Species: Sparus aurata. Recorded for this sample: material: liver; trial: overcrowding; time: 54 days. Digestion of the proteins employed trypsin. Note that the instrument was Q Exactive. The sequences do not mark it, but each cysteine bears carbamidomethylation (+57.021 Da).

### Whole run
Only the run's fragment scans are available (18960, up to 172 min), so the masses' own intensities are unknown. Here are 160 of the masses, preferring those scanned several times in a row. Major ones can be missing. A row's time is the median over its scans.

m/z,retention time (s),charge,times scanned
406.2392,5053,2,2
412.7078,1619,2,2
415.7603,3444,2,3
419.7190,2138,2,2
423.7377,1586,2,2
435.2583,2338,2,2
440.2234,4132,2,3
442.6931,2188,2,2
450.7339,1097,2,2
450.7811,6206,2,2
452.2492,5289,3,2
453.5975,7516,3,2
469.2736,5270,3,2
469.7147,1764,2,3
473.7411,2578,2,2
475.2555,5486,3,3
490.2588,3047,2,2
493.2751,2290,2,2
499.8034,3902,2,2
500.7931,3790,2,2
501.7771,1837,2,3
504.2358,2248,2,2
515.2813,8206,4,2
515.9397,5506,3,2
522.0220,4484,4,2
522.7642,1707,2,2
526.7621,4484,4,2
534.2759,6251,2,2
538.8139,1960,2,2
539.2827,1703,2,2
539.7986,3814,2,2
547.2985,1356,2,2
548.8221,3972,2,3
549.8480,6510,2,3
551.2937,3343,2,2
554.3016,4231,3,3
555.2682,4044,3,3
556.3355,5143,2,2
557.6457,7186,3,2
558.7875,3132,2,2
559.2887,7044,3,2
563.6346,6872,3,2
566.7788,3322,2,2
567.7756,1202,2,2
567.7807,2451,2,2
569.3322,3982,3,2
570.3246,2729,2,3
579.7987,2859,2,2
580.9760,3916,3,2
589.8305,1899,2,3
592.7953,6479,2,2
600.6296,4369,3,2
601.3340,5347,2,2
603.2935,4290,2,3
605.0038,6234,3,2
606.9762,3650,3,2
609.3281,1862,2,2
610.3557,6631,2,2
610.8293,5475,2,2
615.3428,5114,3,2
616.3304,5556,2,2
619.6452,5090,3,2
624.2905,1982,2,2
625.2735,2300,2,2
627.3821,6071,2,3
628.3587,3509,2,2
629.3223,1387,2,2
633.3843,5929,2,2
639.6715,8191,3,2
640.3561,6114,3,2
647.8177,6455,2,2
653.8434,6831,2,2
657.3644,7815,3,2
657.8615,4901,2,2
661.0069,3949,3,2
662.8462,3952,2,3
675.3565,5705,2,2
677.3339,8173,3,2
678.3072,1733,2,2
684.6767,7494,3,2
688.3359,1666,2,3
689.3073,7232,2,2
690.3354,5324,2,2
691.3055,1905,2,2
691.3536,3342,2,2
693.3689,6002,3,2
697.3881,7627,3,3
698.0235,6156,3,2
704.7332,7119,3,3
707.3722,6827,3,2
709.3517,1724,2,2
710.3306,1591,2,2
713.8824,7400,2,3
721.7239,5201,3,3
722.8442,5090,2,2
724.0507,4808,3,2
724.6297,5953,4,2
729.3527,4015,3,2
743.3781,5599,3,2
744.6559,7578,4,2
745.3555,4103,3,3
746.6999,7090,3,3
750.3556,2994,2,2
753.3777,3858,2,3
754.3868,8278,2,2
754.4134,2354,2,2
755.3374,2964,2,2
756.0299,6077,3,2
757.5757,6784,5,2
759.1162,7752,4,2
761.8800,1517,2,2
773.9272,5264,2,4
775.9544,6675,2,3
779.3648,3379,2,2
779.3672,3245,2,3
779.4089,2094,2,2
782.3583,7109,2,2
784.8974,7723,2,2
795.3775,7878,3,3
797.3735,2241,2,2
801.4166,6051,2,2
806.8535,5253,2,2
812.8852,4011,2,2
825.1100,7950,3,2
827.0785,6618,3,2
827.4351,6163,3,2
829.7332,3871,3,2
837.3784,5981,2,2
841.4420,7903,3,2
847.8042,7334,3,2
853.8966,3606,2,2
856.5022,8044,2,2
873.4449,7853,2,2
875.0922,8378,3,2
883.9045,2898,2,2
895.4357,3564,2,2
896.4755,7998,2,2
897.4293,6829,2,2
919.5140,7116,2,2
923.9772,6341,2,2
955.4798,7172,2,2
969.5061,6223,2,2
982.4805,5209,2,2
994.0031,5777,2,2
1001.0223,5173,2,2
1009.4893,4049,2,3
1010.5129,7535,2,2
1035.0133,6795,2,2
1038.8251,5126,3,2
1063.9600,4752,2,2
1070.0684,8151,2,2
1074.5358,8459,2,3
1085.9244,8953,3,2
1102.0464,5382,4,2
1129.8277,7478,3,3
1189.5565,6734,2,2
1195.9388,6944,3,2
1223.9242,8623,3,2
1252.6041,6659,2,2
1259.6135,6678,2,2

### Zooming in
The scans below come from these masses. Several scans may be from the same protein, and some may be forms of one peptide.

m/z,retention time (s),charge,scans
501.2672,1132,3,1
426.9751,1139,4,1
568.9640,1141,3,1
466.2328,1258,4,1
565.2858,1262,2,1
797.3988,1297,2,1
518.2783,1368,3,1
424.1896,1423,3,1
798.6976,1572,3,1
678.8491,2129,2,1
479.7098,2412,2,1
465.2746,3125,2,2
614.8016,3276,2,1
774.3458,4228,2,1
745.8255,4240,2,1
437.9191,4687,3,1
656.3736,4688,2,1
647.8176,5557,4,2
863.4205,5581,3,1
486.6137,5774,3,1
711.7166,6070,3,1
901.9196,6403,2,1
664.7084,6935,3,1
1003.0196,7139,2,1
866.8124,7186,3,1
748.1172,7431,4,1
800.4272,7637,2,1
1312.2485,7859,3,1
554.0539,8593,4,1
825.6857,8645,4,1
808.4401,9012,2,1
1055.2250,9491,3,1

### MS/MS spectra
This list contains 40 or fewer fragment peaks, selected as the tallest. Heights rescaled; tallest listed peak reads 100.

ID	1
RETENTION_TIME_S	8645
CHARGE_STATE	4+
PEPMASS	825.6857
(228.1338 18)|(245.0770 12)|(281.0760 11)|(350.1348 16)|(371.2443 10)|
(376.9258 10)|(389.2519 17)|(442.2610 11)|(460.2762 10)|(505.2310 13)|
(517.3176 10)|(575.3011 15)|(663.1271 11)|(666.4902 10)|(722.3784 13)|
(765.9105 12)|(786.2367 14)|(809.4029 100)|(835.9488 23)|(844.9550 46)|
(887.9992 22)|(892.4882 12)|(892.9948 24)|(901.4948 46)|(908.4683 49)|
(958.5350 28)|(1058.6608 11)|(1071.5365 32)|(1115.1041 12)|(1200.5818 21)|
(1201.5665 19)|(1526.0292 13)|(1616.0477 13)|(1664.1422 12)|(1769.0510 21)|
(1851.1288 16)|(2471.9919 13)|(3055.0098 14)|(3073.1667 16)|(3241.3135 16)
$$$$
Peaks accounted for:
228.1338  int IN
245.0770  int DE
350.1348  int SFD
371.2443  b3-H2O
389.2519  b3
442.2610  y4-H2O
460.2762  y4
505.2310  int FDEL
575.3011  y5
722.3784  y6
765.9105  b13^2
809.4029  y7
835.9488  b15-H2O^2
844.9550  b15^2
892.4882  b16-H2O^2
892.9948  b16-NH3^2
901.4948  b16^2
908.4683  y8
1071.5365  y9
1115.1041  b20^2
1200.5818  y10
Potential peptides:
#1 KFIYTDVAPRPELASLINAEYVSFDELAK [good]
From: Glyoxylate reductase/hydroxypyruvate reductase (grhprb, A0A671UIE2)

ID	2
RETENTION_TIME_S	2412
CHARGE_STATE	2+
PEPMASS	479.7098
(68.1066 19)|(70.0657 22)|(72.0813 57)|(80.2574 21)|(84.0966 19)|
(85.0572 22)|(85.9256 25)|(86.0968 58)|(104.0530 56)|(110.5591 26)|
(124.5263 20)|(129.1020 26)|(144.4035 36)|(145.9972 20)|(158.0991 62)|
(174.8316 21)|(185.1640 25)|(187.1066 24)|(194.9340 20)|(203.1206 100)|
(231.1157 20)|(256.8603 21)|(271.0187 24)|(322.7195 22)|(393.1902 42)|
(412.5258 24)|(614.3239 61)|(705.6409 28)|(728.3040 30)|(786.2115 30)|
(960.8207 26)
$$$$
Peaks accounted for:
72.0813  imm(V)
104.0530  imm(M)
203.1206  a2
231.1157  b2
393.1902  y3
728.3040  y6
Potential peptides:
#1 MVGYDMSR [good]
From: Sterol carrier protein 2 (SCP2, A0A671V0N2)

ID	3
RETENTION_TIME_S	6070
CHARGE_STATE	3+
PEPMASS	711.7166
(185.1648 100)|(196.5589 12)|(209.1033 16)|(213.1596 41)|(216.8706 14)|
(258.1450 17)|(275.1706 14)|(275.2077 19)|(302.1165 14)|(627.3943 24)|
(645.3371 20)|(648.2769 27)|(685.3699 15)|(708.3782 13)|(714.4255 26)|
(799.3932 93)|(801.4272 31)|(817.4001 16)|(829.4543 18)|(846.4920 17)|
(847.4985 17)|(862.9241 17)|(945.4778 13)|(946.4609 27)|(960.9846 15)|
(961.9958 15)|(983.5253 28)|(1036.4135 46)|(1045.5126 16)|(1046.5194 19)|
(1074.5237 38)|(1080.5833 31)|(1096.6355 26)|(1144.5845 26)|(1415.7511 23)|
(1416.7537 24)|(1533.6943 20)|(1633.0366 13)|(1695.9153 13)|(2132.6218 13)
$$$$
Peaks accounted for:
185.1648  a2
213.1596  b2
275.2077  y2
708.3782  y12^2
801.4272  y14^2
846.4920  y7
847.4985  y7 isotope
960.9846  y17^2
1096.6355  y9
1415.7511  y12
1416.7537  y12 isotope
Potential peptides:
#1 VLSTMSVGFDHLSLEELKK [good]
From: Glyoxylate reductase/hydroxypyruvate reductase (grhprb, A0A671UIE2)
Looks chimeric with: RLLDGEDFQLQDALQDQK/3 at m/z 711.36, with y2 275.1706, b7 799.3932, y7 817.4001, b8 946.4609, b9 1074.5237

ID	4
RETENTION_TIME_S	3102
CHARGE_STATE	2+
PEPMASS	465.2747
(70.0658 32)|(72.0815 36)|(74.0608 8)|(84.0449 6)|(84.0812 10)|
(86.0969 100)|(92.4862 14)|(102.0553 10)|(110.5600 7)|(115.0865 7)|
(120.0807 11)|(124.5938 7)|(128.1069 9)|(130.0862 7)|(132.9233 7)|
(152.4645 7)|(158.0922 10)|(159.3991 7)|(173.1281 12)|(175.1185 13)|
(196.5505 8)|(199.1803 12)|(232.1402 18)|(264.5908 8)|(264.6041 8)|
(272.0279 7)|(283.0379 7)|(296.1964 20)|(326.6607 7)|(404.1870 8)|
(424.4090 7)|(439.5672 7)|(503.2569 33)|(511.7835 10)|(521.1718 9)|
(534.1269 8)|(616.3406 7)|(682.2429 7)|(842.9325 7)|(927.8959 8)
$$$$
Peaks accounted for:
72.0815  imm(V)
74.0608  imm(T)
86.0969  imm(L/I)
158.0922  y1-NH3
173.1281  a2
175.1185  y1
232.1402  y2
296.1964  b3-H2O
404.1870  y4
503.2569  y5
616.3406  y6
Potential peptides:
#1 VTLIVGDGR [firm]
From: Protein-L-isoaspartate(D-aspartate) O-methyltransferase (PCMT1, A0A671V9N5)

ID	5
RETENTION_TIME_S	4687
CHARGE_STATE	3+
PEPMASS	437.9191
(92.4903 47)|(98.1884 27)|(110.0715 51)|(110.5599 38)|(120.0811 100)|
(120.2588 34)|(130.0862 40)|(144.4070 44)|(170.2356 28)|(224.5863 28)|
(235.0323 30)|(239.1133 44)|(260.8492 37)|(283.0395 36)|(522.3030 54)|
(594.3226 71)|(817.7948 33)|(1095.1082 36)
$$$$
Peaks accounted for:
110.0715  imm(H)
120.0811  imm(F)
130.0862  y1-NH3
239.1133  b2
522.3030  b5
594.3226  y5
Potential peptides:
#1 THLGLPVFNSVK [good]
From: Succinate--CoA ligase [ADP/GDP-forming] subunit alpha, mitochondrial (SUCLG1, A0A671X1X7)

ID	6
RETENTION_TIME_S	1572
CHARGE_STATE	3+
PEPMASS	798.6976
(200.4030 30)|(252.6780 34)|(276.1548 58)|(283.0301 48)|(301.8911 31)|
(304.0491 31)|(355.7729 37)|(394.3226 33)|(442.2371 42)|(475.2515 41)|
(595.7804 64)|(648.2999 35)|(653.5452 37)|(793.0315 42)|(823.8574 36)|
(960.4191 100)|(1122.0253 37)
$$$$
Peaks accounted for:
276.1548  y2
475.2515  y4
595.7804  b10^2
793.0315  precursor-NH3^3
960.4191  b17^2
Potential peptides:
#1 RNEAYTSRPDGEEEGLDAQEK [tentative]
From: Protein scribble homolog (SCRIB, A0A671XTK5), if the peptide is right

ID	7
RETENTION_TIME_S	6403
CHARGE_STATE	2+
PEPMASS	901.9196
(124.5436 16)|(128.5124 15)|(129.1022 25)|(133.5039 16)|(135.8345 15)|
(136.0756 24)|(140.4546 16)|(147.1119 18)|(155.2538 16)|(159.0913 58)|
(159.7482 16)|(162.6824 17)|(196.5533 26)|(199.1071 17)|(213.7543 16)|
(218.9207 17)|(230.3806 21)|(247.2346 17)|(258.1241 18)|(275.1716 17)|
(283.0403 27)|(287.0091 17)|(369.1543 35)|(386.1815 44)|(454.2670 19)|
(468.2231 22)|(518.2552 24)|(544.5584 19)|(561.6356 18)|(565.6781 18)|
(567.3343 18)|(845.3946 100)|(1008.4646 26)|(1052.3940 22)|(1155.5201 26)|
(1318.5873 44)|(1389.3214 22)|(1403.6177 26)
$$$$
Peaks accounted for:
129.1022  y1-H2O
136.0756  imm(Y)
147.1119  y1
159.0913  imm(W)
199.1071  int PT
258.1241  int AW
275.1716  y2
369.1543  b3-NH3
386.1815  b3
468.2231  b4-NH3
518.2552  y4
845.3946  y7
1008.4646  y8
1155.5201  y9
1318.5873  y10
Potential peptides:
#1 QAWVYFYPTEDQQK [firm]
From: Inter-alpha-trypsin inhibitor heavy chain 3b, tandem duplicate 2 (itih3b.2, A0A671YDN4)

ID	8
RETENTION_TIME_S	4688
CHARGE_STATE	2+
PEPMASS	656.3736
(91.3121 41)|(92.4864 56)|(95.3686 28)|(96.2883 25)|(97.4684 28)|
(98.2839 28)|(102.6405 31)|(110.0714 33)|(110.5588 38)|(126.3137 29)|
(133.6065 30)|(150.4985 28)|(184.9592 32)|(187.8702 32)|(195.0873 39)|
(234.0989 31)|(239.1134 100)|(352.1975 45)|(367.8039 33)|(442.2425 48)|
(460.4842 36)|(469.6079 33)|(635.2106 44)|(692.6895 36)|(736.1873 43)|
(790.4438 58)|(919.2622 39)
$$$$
Peaks accounted for:
110.0714  imm(H)
239.1134  b2
352.1975  b3
790.4438  y7
Potential peptides:
#1 THLGLPVFNSVK [good]
From: Succinate--CoA ligase [ADP/GDP-forming] subunit alpha, mitochondrial (SUCLG1, A0A671X1X7)

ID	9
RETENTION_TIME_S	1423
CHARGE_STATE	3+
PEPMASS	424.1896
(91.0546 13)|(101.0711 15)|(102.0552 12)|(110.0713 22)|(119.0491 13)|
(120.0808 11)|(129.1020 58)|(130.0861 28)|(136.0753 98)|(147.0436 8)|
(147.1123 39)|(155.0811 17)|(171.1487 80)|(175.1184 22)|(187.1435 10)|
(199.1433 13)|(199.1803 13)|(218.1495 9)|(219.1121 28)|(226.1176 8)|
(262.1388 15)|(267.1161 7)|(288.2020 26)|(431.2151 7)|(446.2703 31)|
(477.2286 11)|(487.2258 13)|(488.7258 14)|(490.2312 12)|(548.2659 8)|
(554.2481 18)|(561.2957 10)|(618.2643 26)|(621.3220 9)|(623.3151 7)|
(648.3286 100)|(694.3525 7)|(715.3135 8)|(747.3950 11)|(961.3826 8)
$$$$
Peaks accounted for:
129.1020  y1-H2O
130.0861  y1-NH3
136.0753  imm(Y)
147.1123  y1
262.1388  y2
267.1161  a2
431.2151  y7^2
487.2258  int DRTN
488.7258  y8^2
490.2312  y4
554.2481  y9^2
Potential peptides:
#1 YMDRTNPMDK [firm]
From: Sterol carrier protein 2 (SCP2, A0A671V0N2)

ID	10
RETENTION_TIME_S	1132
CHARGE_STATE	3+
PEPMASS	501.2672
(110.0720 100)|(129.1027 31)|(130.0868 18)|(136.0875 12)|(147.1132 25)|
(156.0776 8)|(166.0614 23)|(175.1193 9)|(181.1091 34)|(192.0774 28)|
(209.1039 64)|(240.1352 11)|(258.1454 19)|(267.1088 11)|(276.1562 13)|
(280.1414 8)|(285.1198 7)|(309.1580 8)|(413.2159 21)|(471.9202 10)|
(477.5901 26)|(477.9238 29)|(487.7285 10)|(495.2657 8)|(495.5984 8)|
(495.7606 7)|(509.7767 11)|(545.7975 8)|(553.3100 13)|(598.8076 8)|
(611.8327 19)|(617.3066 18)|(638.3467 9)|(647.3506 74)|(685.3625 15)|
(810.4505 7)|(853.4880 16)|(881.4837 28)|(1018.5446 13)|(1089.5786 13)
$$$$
Peaks accounted for:
110.0720  imm(H)
129.1027  y1-H2O
130.0868  y1-NH3
147.1132  y1
181.1091  a2
209.1039  b2
258.1454  y2-H2O
267.1088  int HE
276.1562  y2
280.1414  b3
413.2159  y3
477.5901  y12^3
477.9238  y12^3 isotope
495.2657  precursor-H2O^3
495.5984  precursor-NH3^3
495.7606  b9^2
611.8327  y10^2
638.3467  y11-H2O^2
647.3506  y11^2
1089.5786  b10
Potential peptides:
#1 AHATIRENPVHEK [firm]
From: Large ribosomal subunit protein uL18 (RPL5, A0A671V307)

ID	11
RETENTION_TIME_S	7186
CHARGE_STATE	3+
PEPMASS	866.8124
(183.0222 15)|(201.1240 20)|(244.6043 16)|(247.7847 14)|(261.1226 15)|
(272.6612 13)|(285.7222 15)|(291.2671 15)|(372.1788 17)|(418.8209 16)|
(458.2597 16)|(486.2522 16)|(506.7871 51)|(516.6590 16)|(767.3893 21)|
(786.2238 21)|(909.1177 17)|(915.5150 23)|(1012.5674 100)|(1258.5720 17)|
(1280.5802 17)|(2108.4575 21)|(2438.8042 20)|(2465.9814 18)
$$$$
Peaks accounted for:
372.1788  int EIE
458.2597  y8^2
506.7871  y9^2
915.5150  y8
1012.5674  y9
Potential peptides:
#1 GPTVMLHVPVEIEAIPIFHAIAMI [tentative]
From: Soluble scavenger receptor cysteine-rich domain-containing protein SSC5D (A0A671VT53), if the peptide is right

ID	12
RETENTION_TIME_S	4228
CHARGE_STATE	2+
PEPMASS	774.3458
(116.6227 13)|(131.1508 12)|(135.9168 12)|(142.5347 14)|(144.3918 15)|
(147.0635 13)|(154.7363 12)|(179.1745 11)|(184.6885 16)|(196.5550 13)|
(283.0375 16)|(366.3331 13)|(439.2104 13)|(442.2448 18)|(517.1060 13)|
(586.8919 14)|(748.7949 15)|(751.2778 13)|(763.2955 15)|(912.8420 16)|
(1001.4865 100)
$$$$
Peaks accounted for:
1001.4865  y8
Potential peptides:
#1 SDNETPMPMLQER [tentative]
From: Queuosine 5'-phosphate N-glycosylase/hydrolase (QNG1, A0A671V6G0), if the peptide is right

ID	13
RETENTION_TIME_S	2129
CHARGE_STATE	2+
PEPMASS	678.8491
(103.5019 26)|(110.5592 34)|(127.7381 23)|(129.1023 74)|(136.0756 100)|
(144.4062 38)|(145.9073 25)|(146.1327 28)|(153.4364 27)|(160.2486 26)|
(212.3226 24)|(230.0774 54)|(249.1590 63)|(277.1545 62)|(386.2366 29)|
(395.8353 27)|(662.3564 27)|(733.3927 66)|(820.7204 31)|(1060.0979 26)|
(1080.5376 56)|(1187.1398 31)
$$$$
Peaks accounted for:
129.1023  y1-H2O
136.0756  imm(Y)
249.1590  a2
277.1545  b2
662.3564  y6
733.3927  y7
1080.5376  y10
Potential peptides:
#1 YLAEFATGNSRK [good]
From: 14-3-3 protein epsilon (YWHAE, A0A671U3Q7)

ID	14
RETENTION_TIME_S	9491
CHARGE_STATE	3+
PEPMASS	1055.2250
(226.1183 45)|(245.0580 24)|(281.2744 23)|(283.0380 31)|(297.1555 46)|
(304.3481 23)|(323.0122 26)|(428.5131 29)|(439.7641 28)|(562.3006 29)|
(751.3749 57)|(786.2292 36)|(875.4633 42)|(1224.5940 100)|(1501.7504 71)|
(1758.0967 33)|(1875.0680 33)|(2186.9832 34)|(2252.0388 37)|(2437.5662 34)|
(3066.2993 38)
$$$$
Peaks accounted for:
297.1555  int PQA
562.3006  y5
751.3749  y14^2
875.4633  b8
1224.5940  b11
1501.7504  y14
Potential peptides:
#1 FPFDAAIIFSDILVIPQALGMDVQMVQGK [tentative]
From: Uroporphyrinogen decarboxylase (UROD, A0A671WWX7), if the peptide is right

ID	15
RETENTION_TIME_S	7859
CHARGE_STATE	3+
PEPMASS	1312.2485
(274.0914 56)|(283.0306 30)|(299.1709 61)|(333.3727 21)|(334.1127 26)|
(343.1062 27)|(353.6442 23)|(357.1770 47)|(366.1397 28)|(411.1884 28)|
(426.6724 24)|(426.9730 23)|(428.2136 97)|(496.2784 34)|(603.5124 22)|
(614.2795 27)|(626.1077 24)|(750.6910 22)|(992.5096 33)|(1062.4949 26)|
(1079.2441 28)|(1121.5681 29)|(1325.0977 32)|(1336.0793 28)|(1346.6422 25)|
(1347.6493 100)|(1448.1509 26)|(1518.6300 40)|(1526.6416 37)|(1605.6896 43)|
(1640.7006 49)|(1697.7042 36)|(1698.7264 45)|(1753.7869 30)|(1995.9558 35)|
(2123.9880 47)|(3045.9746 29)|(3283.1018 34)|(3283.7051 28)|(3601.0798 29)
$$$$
Peaks accounted for:
299.1709  b3
357.1770  int LNE
411.1884  b4-NH3
428.2136  b4
992.5096  y8
1062.4949  y17^2
1121.5681  y9
1347.6493  y11
1526.6416  y24^2
1697.7042  y28^2
1753.7869  y14
2123.9880  y17
Potential peptides:
#1 ALNEIDAGVCEDMTYEEIQENYPEEFALRDQDK [good]
From: 6-phosphofructo-2-kinase/fructose-2,6-bisphosphatase-like (LOC115584966, A0A671YZF2)

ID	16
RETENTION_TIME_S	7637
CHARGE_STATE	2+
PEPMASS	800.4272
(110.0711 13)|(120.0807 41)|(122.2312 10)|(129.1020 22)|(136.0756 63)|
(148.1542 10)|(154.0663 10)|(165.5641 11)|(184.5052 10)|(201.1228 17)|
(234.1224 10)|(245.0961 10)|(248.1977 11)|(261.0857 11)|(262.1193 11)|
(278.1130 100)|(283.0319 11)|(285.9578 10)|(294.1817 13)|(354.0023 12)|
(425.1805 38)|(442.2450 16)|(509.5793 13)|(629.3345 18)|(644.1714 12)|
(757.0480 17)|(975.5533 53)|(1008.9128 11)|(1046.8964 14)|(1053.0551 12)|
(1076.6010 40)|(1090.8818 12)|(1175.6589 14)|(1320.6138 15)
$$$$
Peaks accounted for:
120.0807  imm(F)
129.1020  y1-H2O
136.0756  imm(Y)
201.1228  int VT
234.1224  int NF-CO
261.0857  b2-NH3
262.1193  int NF
278.1130  b2
425.1805  b3
629.3345  int PLTSMV
975.5533  y9
1076.6010  y10
1175.6589  y11
Potential peptides:
#1 YNFVTPLTSMVVTK [good]
From: Inter-alpha-trypsin inhibitor heavy chain 3b, tandem duplicate 2 (itih3b.2, A0A671YDN4)

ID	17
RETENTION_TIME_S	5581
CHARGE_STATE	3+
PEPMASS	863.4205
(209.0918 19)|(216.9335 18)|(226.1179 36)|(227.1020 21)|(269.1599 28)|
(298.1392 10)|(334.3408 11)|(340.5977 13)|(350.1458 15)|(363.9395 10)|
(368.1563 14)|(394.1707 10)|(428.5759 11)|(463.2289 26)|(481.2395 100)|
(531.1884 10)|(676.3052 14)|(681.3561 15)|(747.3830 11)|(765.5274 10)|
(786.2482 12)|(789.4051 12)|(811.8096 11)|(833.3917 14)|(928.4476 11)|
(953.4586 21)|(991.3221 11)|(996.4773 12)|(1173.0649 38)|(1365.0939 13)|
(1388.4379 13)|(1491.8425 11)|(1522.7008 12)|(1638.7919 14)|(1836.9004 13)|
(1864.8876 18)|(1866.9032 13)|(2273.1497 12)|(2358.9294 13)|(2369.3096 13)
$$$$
Peaks accounted for:
226.1179  b2-H2O
227.1020  b2-NH3
269.1599  y2
298.1392  int EPA
350.1458  int PDH
463.2289  y4-H2O
481.2395  y4
681.3561  y6
833.3917  b15^2
953.4586  y17^2
1173.0649  y21^2
Potential peptides:
#1 DKPENVDVDREPAEALETVPDHI [good]
From: 6-phosphofructo-2-kinase/fructose-2,6-bisphosphatase-like (LOC115584966, A0A671YZF2)

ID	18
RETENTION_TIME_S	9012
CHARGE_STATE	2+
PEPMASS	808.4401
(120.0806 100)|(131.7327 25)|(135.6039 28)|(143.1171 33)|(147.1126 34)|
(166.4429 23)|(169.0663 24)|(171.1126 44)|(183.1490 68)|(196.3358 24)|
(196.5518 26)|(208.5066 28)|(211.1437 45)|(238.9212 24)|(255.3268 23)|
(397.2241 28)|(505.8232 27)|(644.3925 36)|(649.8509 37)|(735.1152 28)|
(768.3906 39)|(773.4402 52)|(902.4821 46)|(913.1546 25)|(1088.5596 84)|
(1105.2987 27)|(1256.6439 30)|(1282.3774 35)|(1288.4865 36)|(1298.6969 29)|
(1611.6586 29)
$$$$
Peaks accounted for:
120.0806  imm(F)
143.1171  a2
147.1126  y1
171.1126  b2
183.1490  int PL-CO
211.1437  int PL
397.2241  b4-H2O
644.3925  y6
649.8509  y11^2
768.3906  int PLWEEL
773.4402  y7
902.4821  y8
1088.5596  y9
1298.6969  y11
Potential peptides:
#1 AVFPLWEELAEALK [firm]
From: Zgc:136472 (zgc:136472, A0A671XCP7)

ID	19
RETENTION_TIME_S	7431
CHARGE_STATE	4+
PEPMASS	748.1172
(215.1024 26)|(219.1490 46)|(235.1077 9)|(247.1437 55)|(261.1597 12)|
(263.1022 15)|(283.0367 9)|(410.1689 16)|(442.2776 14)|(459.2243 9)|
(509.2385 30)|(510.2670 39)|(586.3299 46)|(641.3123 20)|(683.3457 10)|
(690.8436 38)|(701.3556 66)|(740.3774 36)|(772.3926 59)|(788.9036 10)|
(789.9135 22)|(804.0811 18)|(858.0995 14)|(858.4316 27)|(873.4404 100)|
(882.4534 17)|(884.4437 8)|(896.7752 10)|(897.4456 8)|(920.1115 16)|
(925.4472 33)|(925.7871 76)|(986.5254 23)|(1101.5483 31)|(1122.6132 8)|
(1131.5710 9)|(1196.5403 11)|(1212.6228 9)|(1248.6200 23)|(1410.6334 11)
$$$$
Peaks accounted for:
215.1024  b2
510.2670  y9^2
641.3123  y11^2
690.8436  y12^2
740.3774  y13^2
789.9135  y14^2
858.0995  y22^3
858.4316  y22^3 isotope
873.4404  y16-H2O^2
882.4534  y16^2
925.4472  y24^3
925.7871  y24^3 isotope
1131.5710  y20^2
1410.6334  b12
Potential peptides:
#1 DVSDYFNRDLGQVVVFDATNTTAERR isolated at M+1 [good]
From: 6-phosphofructo-2-kinase/fructose-2,6-bisphosphatase-like (LOC115584966, A0A671YZF2)

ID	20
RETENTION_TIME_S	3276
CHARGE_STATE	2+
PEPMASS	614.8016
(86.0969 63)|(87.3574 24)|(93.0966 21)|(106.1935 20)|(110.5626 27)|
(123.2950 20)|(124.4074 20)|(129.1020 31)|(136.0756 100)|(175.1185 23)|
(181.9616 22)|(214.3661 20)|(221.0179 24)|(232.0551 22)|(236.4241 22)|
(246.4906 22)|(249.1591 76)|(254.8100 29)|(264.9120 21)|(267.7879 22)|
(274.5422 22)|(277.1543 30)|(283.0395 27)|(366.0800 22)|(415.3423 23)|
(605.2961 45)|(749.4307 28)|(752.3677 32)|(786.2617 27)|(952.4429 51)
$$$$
Compared with scan 13, this peptide measures about 128.10 Da lighter. Recurring here: scan 13's b2. Shifted by that mass: scan 13's y7 to 605.2961 (y6 here), y10 to 952.4429 (y9 here).
Peaks accounted for:
86.0969  imm(L/I)
136.0756  imm(Y)
175.1185  y1
249.1591  a2
277.1543  b2
605.2961  y6
752.3677  y7
952.4429  y9
Potential peptides:
#1 YLAEFATGNSR [good]
From: 14-3-3 protein epsilon (YWHAE, A0A671U3Q7)

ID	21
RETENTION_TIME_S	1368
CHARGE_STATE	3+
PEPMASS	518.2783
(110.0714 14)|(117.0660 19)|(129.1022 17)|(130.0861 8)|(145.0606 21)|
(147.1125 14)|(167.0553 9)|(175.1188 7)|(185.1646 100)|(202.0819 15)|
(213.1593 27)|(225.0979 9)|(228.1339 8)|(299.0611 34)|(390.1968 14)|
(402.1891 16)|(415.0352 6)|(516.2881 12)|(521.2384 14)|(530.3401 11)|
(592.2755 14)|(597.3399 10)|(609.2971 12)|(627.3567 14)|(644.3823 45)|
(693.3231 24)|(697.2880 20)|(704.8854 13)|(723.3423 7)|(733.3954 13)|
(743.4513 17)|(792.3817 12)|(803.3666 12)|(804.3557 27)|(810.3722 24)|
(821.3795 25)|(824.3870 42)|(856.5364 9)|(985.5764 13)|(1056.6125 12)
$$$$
Peaks accounted for:
110.0714  imm(H)
117.0660  a2
129.1022  y1-H2O
130.0861  y1-NH3
145.0606  b2
147.1125  y1
202.0819  b3
530.3401  y4
597.3399  y10^2
627.3567  y5-NH3
644.3823  y5
697.2880  b8
704.8854  y13^2
733.3954  y14^2
743.4513  y6
810.3722  b9
856.5364  y7
985.5764  y8
1056.6125  y9
Potential peptides:
#1 SGGASHAELVNNLRK [firm]
From: Protein-L-isoaspartate(D-aspartate) O-methyltransferase (PCMT1, A0A671V9N5)

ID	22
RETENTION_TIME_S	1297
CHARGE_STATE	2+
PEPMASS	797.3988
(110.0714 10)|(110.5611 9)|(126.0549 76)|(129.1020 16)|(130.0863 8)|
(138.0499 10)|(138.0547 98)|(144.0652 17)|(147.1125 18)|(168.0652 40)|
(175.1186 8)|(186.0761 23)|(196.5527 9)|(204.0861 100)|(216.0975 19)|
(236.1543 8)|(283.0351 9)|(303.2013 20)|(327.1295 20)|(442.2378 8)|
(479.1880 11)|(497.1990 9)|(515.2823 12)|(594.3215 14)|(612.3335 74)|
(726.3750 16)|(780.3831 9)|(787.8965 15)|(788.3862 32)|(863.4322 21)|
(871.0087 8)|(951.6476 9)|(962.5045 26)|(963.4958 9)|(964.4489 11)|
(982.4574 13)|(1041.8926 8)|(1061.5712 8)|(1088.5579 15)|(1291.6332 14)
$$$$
Peaks accounted for:
110.0714  imm(H)
129.1020  y1-H2O
130.0863  y1-NH3
147.1125  y1
303.2013  y3
327.1295  b3-H2O
515.2823  y5
594.3215  y6-H2O
612.3335  y6
726.3750  y7
788.3862  precursor-H2O^2
863.4322  y8
962.5045  y9
964.4489  b9-H2O
982.4574  b9
1061.5712  y10
Potential peptides:
#1 ESQSTVVHNPPDGVK [firm]
From: calcium/calmodulin-dependent protein kinase (camk2g, A0A671WWU9)

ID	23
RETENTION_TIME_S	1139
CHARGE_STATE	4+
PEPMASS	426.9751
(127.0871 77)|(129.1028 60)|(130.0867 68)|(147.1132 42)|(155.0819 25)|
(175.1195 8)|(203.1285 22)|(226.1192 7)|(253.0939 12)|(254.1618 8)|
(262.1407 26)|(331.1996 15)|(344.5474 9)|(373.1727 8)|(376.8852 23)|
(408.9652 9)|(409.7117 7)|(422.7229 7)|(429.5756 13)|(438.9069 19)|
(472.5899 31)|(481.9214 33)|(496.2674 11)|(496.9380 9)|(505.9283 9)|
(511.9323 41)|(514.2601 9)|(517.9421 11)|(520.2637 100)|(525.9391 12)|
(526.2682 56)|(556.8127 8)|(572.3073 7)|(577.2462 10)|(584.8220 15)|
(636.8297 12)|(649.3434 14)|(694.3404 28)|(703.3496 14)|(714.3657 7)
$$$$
Peaks accounted for:
127.0871  a2
129.1028  y1-H2O
130.0867  y1-NH3
147.1132  y1
155.0819  b2
254.1618  int PR
262.1407  y2
331.1996  b6^2
373.1727  y3-H2O
376.8852  b10^3
422.7229  precursor-NH3^4
438.9069  b12^3
481.9214  b13^3
520.2637  b14^3
577.2462  y5
584.8220  b11-NH3^2
649.3434  b12-NH3^2
Potential peptides:
#1 GPPRPRPVRDGEEDK [good]
From: Y box binding protein 1 (YBX1, A0A671TKV3)

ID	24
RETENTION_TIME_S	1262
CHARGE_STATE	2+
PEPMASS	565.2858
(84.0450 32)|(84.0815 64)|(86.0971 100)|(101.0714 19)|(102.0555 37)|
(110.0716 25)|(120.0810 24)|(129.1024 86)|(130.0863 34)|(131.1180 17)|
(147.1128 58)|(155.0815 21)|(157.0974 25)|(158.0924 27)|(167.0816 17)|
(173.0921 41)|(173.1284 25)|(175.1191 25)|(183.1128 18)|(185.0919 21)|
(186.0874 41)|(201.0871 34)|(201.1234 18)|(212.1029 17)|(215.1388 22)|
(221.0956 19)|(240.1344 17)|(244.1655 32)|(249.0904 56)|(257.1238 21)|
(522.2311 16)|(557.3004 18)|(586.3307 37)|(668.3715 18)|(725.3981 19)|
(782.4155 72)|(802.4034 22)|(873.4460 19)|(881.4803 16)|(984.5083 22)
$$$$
Peaks accounted for:
84.0450  imm(E-H2O)
86.0971  imm(L/I)
102.0555  imm(E)
158.0924  a2
175.1191  y1
186.0874  b2
257.1238  b3
586.3307  y5
802.4034  y7
873.4460  y8
Potential peptides:
#1 NAAASEPLNSR [fair]
From: Calcineurin-like EF-hand protein 1 (CHP1, A0A671XB26), if the peptide is right

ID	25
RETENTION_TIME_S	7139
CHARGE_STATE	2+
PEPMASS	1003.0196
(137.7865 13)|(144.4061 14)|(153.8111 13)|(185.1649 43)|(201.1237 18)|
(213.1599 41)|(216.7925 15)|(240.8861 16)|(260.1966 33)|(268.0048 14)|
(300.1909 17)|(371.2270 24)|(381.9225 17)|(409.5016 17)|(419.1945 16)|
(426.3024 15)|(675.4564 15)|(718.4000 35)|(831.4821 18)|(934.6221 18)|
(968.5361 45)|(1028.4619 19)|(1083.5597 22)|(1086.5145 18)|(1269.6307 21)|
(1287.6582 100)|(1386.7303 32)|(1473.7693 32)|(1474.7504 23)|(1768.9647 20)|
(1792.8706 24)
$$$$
Against scan 3, this peptide measures about 128.10 Da lighter. Shared peaks include that scan's b2. Moved by the same mass: scan 3's y7 to 718.4000 (y6 here), y9 to 968.5361 (y8 here).
Peaks accounted for:
185.1649  a2
201.1237  int LS
213.1599  b2
260.1966  y2
300.1909  b3
371.2270  y3-H2O
419.1945  int TMSV
718.4000  y6
831.4821  y7
968.5361  y8
1083.5597  y9
1269.6307  b12-H2O
1287.6582  b12
1386.7303  y12
1473.7693  y13
1792.8706  y16
Potential peptides:
#1 VLSTMSVGFDHLSLEELK [firm]
From: Glyoxylate reductase/hydroxypyruvate reductase (grhprb, A0A671UIE2)

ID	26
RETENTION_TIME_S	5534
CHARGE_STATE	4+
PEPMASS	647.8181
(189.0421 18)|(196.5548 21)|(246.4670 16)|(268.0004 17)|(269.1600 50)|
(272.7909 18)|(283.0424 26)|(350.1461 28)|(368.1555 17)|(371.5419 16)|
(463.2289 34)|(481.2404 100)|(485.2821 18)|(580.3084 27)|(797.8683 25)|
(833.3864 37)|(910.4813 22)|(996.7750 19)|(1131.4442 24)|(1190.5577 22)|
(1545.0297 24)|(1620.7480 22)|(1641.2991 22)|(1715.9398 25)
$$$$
Same neutral mass as scan 17, in a different charge state. The peaks in common include that scan's b15^2, y2 and y4.
Peaks accounted for:
269.1600  y2
350.1461  int PDH
463.2289  y4-H2O
481.2404  y4
580.3084  y5
797.8683  b14^2
833.3864  b15^2
Potential peptides:
#1 DKPENVDVDREPAEALETVPDHI [tentative]
From: 6-phosphofructo-2-kinase/fructose-2,6-bisphosphatase-like (LOC115584966, A0A671YZF2), if the peptide is right

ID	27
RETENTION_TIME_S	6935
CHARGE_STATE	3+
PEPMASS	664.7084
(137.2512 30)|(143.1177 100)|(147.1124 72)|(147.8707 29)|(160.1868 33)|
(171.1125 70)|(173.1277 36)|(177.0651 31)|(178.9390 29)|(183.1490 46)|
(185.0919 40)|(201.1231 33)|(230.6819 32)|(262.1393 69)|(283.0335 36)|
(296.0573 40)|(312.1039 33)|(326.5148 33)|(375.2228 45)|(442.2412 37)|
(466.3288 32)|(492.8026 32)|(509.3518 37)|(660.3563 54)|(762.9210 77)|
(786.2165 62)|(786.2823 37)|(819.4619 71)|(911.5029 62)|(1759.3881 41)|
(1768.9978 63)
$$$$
Peaks accounted for:
143.1177  a2
147.1124  y1
171.1125  b2
173.1277  int IS-CO
185.0919  int SP
201.1231  int IS
262.1393  y2
375.2228  y3
660.3563  y6
762.9210  y14^2
819.4619  y15^2
911.5029  y17^2
Potential peptides:
#1 GISPLSLRPSNPLGIDLDK [good]
From: Exocyst complex component 2 (EXOC2, A0A671VY31)

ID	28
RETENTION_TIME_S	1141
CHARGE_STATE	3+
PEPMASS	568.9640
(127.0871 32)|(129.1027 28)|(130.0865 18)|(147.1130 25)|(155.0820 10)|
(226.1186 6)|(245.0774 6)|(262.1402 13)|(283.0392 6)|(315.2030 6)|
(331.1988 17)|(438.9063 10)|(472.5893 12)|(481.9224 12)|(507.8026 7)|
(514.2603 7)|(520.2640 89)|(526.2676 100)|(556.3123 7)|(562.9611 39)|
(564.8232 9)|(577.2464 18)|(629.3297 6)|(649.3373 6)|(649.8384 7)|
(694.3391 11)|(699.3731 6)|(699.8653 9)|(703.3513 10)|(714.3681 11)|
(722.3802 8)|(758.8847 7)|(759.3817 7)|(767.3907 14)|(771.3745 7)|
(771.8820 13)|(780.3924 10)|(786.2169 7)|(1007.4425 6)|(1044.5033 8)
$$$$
The same neutral mass as scan 23, at another charge and at about the same time. The peaks in common include scan 23's b2, b6^2, y1, y2 and y5.
Peaks accounted for:
127.0871  a2
129.1027  y1-H2O
130.0865  y1-NH3
147.1130  y1
155.0820  b2
262.1402  y2
331.1988  b6^2
556.3123  b10-NH3^2
562.9611  precursor-H2O^3
564.8232  b10^2
577.2464  y5
722.3802  b13^2
767.3907  y13-NH3^2
771.3745  b14-NH3^2
771.8820  b14-NH3^2 isotope
1044.5033  y9
Potential peptides:
#1 GPPRPRPVRDGEEDK [good]
From: Y box binding protein 1 (YBX1, A0A671TKV3)

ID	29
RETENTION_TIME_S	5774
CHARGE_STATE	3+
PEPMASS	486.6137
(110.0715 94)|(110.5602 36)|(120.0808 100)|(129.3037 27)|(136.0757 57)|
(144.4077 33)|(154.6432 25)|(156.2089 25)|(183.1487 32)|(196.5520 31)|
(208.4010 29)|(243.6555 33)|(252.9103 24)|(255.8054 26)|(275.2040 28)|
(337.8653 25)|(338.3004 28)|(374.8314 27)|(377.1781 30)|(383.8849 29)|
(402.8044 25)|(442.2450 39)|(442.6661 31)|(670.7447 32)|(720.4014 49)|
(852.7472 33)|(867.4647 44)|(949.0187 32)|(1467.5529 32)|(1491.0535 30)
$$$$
Peaks accounted for:
110.0715  imm(H)
120.0808  imm(F)
136.0757  imm(Y)
243.6555  y4^2
442.2450  b7-H2O^2
720.4014  y6
867.4647  y7
Potential peptides:
#1 QLLVHFYAPLTR [good]
From: Zgc:136472 (zgc:136472, A0A671XCP7)

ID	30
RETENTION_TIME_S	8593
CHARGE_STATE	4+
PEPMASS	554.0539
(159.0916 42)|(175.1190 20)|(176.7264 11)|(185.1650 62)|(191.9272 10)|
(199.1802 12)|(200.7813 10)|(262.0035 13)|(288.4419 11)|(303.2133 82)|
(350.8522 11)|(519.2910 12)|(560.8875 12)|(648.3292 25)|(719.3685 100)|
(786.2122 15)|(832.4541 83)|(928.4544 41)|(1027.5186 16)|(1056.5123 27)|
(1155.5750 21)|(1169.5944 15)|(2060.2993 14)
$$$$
Peaks accounted for:
159.0916  imm(W)
175.1190  y1
185.1650  a2
303.2133  y2
519.2910  y4
648.3292  y5
719.3685  y6
832.4541  y7
Potential peptides:
#1 LVELRDLWDQLIAETDKR [good]
From: Spectrin beta chain (SPTBN2, A0A671YL93)

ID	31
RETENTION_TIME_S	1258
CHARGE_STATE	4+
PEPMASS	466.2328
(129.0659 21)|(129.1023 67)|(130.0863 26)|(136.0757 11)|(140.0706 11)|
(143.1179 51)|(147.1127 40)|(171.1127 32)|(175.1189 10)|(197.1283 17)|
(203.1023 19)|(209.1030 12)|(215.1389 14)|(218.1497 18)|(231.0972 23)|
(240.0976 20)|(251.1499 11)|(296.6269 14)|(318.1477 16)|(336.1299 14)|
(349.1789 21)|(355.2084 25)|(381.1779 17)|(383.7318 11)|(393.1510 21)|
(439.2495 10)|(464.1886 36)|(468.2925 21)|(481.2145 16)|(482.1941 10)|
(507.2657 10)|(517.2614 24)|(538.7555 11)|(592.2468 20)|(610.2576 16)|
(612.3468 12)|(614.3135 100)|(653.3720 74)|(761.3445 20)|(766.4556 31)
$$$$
Peaks accounted for:
129.0659  int GA
129.1023  y1-H2O
130.0863  y1-NH3
143.1179  int IG-CO
147.1127  y1
171.1127  int IG
203.1023  int TE-CO
209.1030  int HA
218.1497  y2
231.0972  int TE
251.1499  int LH
296.6269  b6-H2O^2
336.1299  b3-H2O
355.2084  y3
383.7318  y7^2
393.1510  b4-H2O
439.2495  y8-H2O^2
464.1886  b5-H2O
468.2925  y4
482.1941  b5
592.2468  b6-H2O
610.2576  b6
653.3720  y6
766.4556  y7
Potential peptides:
#1 ESHGAQQQTEIGQLHAK [firm]
From: Early endosome antigen 1 (EEA1, A0A671X967)

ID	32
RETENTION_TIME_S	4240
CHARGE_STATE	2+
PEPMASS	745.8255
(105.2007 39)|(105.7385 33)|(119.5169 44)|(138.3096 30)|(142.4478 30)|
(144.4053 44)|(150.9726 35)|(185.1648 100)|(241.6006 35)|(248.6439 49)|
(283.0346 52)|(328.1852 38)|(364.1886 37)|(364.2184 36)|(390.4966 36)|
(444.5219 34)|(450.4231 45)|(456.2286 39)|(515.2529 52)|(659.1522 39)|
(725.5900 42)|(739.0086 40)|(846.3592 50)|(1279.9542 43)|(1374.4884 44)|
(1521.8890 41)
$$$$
Peaks accounted for: none made
Potential peptides: unknown

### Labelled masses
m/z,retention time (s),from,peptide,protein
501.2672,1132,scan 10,AHATIRENPVHEK,RPL5
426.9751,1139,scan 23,GPPRPRPVRDGEEDK,YBX1
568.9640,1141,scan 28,GPPRPRPVRDGEEDK,YBX1
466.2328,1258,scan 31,ESHGAQQQTEIGQLHAK,EEA1
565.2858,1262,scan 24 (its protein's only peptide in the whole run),NAAASEPLNSR (uncertain),"CHP1, if the peptide is right (rests on one peptide)"
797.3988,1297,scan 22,ESQSTVVHNPPDGVK,camk2g
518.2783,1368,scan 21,SGGASHAELVNNLRK,PCMT1
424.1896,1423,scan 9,YMDRTNPMDK,SCP2
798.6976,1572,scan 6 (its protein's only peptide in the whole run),RNEAYTSRPDGEEEGLDAQEK (uncertain),"SCRIB, if the peptide is right (rests on one peptide)"
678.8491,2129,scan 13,YLAEFATGNSRK,YWHAE
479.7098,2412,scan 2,MVGYDMSR,SCP2
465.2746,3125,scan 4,VTLIVGDGR,PCMT1
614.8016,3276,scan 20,YLAEFATGNSR,YWHAE
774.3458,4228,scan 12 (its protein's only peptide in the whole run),SDNETPMPMLQER (uncertain),"QNG1, if the peptide is right (rests on one peptide)"
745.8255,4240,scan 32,unknown,-
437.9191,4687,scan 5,THLGLPVFNSVK,SUCLG1
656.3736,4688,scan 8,THLGLPVFNSVK,SUCLG1
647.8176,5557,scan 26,DKPENVDVDREPAEALETVPDHI (uncertain),"6-phosphofructo-2-kinase/fructose-2,6-bisphosphatase-like (A0A671YZF2), if the peptide is right"
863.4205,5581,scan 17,DKPENVDVDREPAEALETVPDHI,"6-phosphofructo-2-kinase/fructose-2,6-bisphosphatase-like (A0A671YZF2)"
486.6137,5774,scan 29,QLLVHFYAPLTR,Zgc:136472 (A0A671XCP7)
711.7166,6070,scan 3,VLSTMSVGFDHLSLEELKK,grhprb
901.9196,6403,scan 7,QAWVYFYPTEDQQK,itih3b.2
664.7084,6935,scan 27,GISPLSLRPSNPLGIDLDK,EXOC2
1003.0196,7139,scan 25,VLSTMSVGFDHLSLEELK,grhprb
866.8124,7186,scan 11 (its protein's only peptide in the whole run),GPTVMLHVPVEIEAIPIFHAIAMI (uncertain),"Soluble scavenger receptor cysteine-rich domain-containing protein SSC5D (A0A671VT53), if the peptide is right (rests on one peptide)"
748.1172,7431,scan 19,DVSDYFNRDLGQVVVFDATNTTAERR isolated at M+1,"6-phosphofructo-2-kinase/fructose-2,6-bisphosphatase-like (A0A671YZF2)"
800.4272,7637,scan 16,YNFVTPLTSMVVTK,itih3b.2
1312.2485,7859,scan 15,ALNEIDAGVCEDMTYEEIQENYPEEFALRDQDK,"6-phosphofructo-2-kinase/fructose-2,6-bisphosphatase-like (A0A671YZF2)"
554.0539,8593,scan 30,LVELRDLWDQLIAETDKR,SPTBN2
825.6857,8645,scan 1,KFIYTDVAPRPELASLINAEYVSFDELAK,grhprb
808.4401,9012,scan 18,AVFPLWEELAEALK,Zgc:136472 (A0A671XCP7)
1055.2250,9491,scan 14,FPFDAAIIFSDILVIPQALGMDVQMVQGK (uncertain),"UROD, if the peptide is right"

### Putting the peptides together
- Scans 1, 3 and 25: 3 peptides of Glyoxylate reductase/hydroxypyruvate reductase (grhprb, A0A671UIE2). These scans cover residues 108-126 and 217-245 of its 366 residues.
- Scans 2 and 9: 2 peptides of Sterol carrier protein 2 (SCP2, A0A671V0N2). These scans cover residues 153-162 and 295-302 of its 565 residues.
- Scans 4 and 21: 2 peptides of Protein-L-isoaspartate(D-aspartate) O-methyltransferase (PCMT1, A0A671V9N5). These scans cover residues 82-96 and 213-221 of its 305 residues.
- Scans 7 and 16: 2 peptides of Inter-alpha-trypsin inhibitor heavy chain 3b, tandem duplicate 2 (itih3b.2, A0A671YDN4). These scans cover residues 204-217 and 563-576 of its 926 residues.
- Scans 13 and 20: 2 peptides of 14-3-3 protein epsilon (YWHAE, A0A671U3Q7). These scans cover residues 131-142 of its 255 residues.
- Scans 15, 17 and 19: 3 peptides of 6-phosphofructo-2-kinase/fructose-2,6-bisphosphatase-like (LOC115584966, A0A671YZF2). These scans cover residues 106-131, 316-348 and 440-462 of its 462 residues. Scan 26 may belong here too.
- Scans 18 and 29: 2 peptides of Zgc:136472 (zgc:136472, A0A671XCP7). These scans cover residues 55-66 and 409-422 of its 517 residues.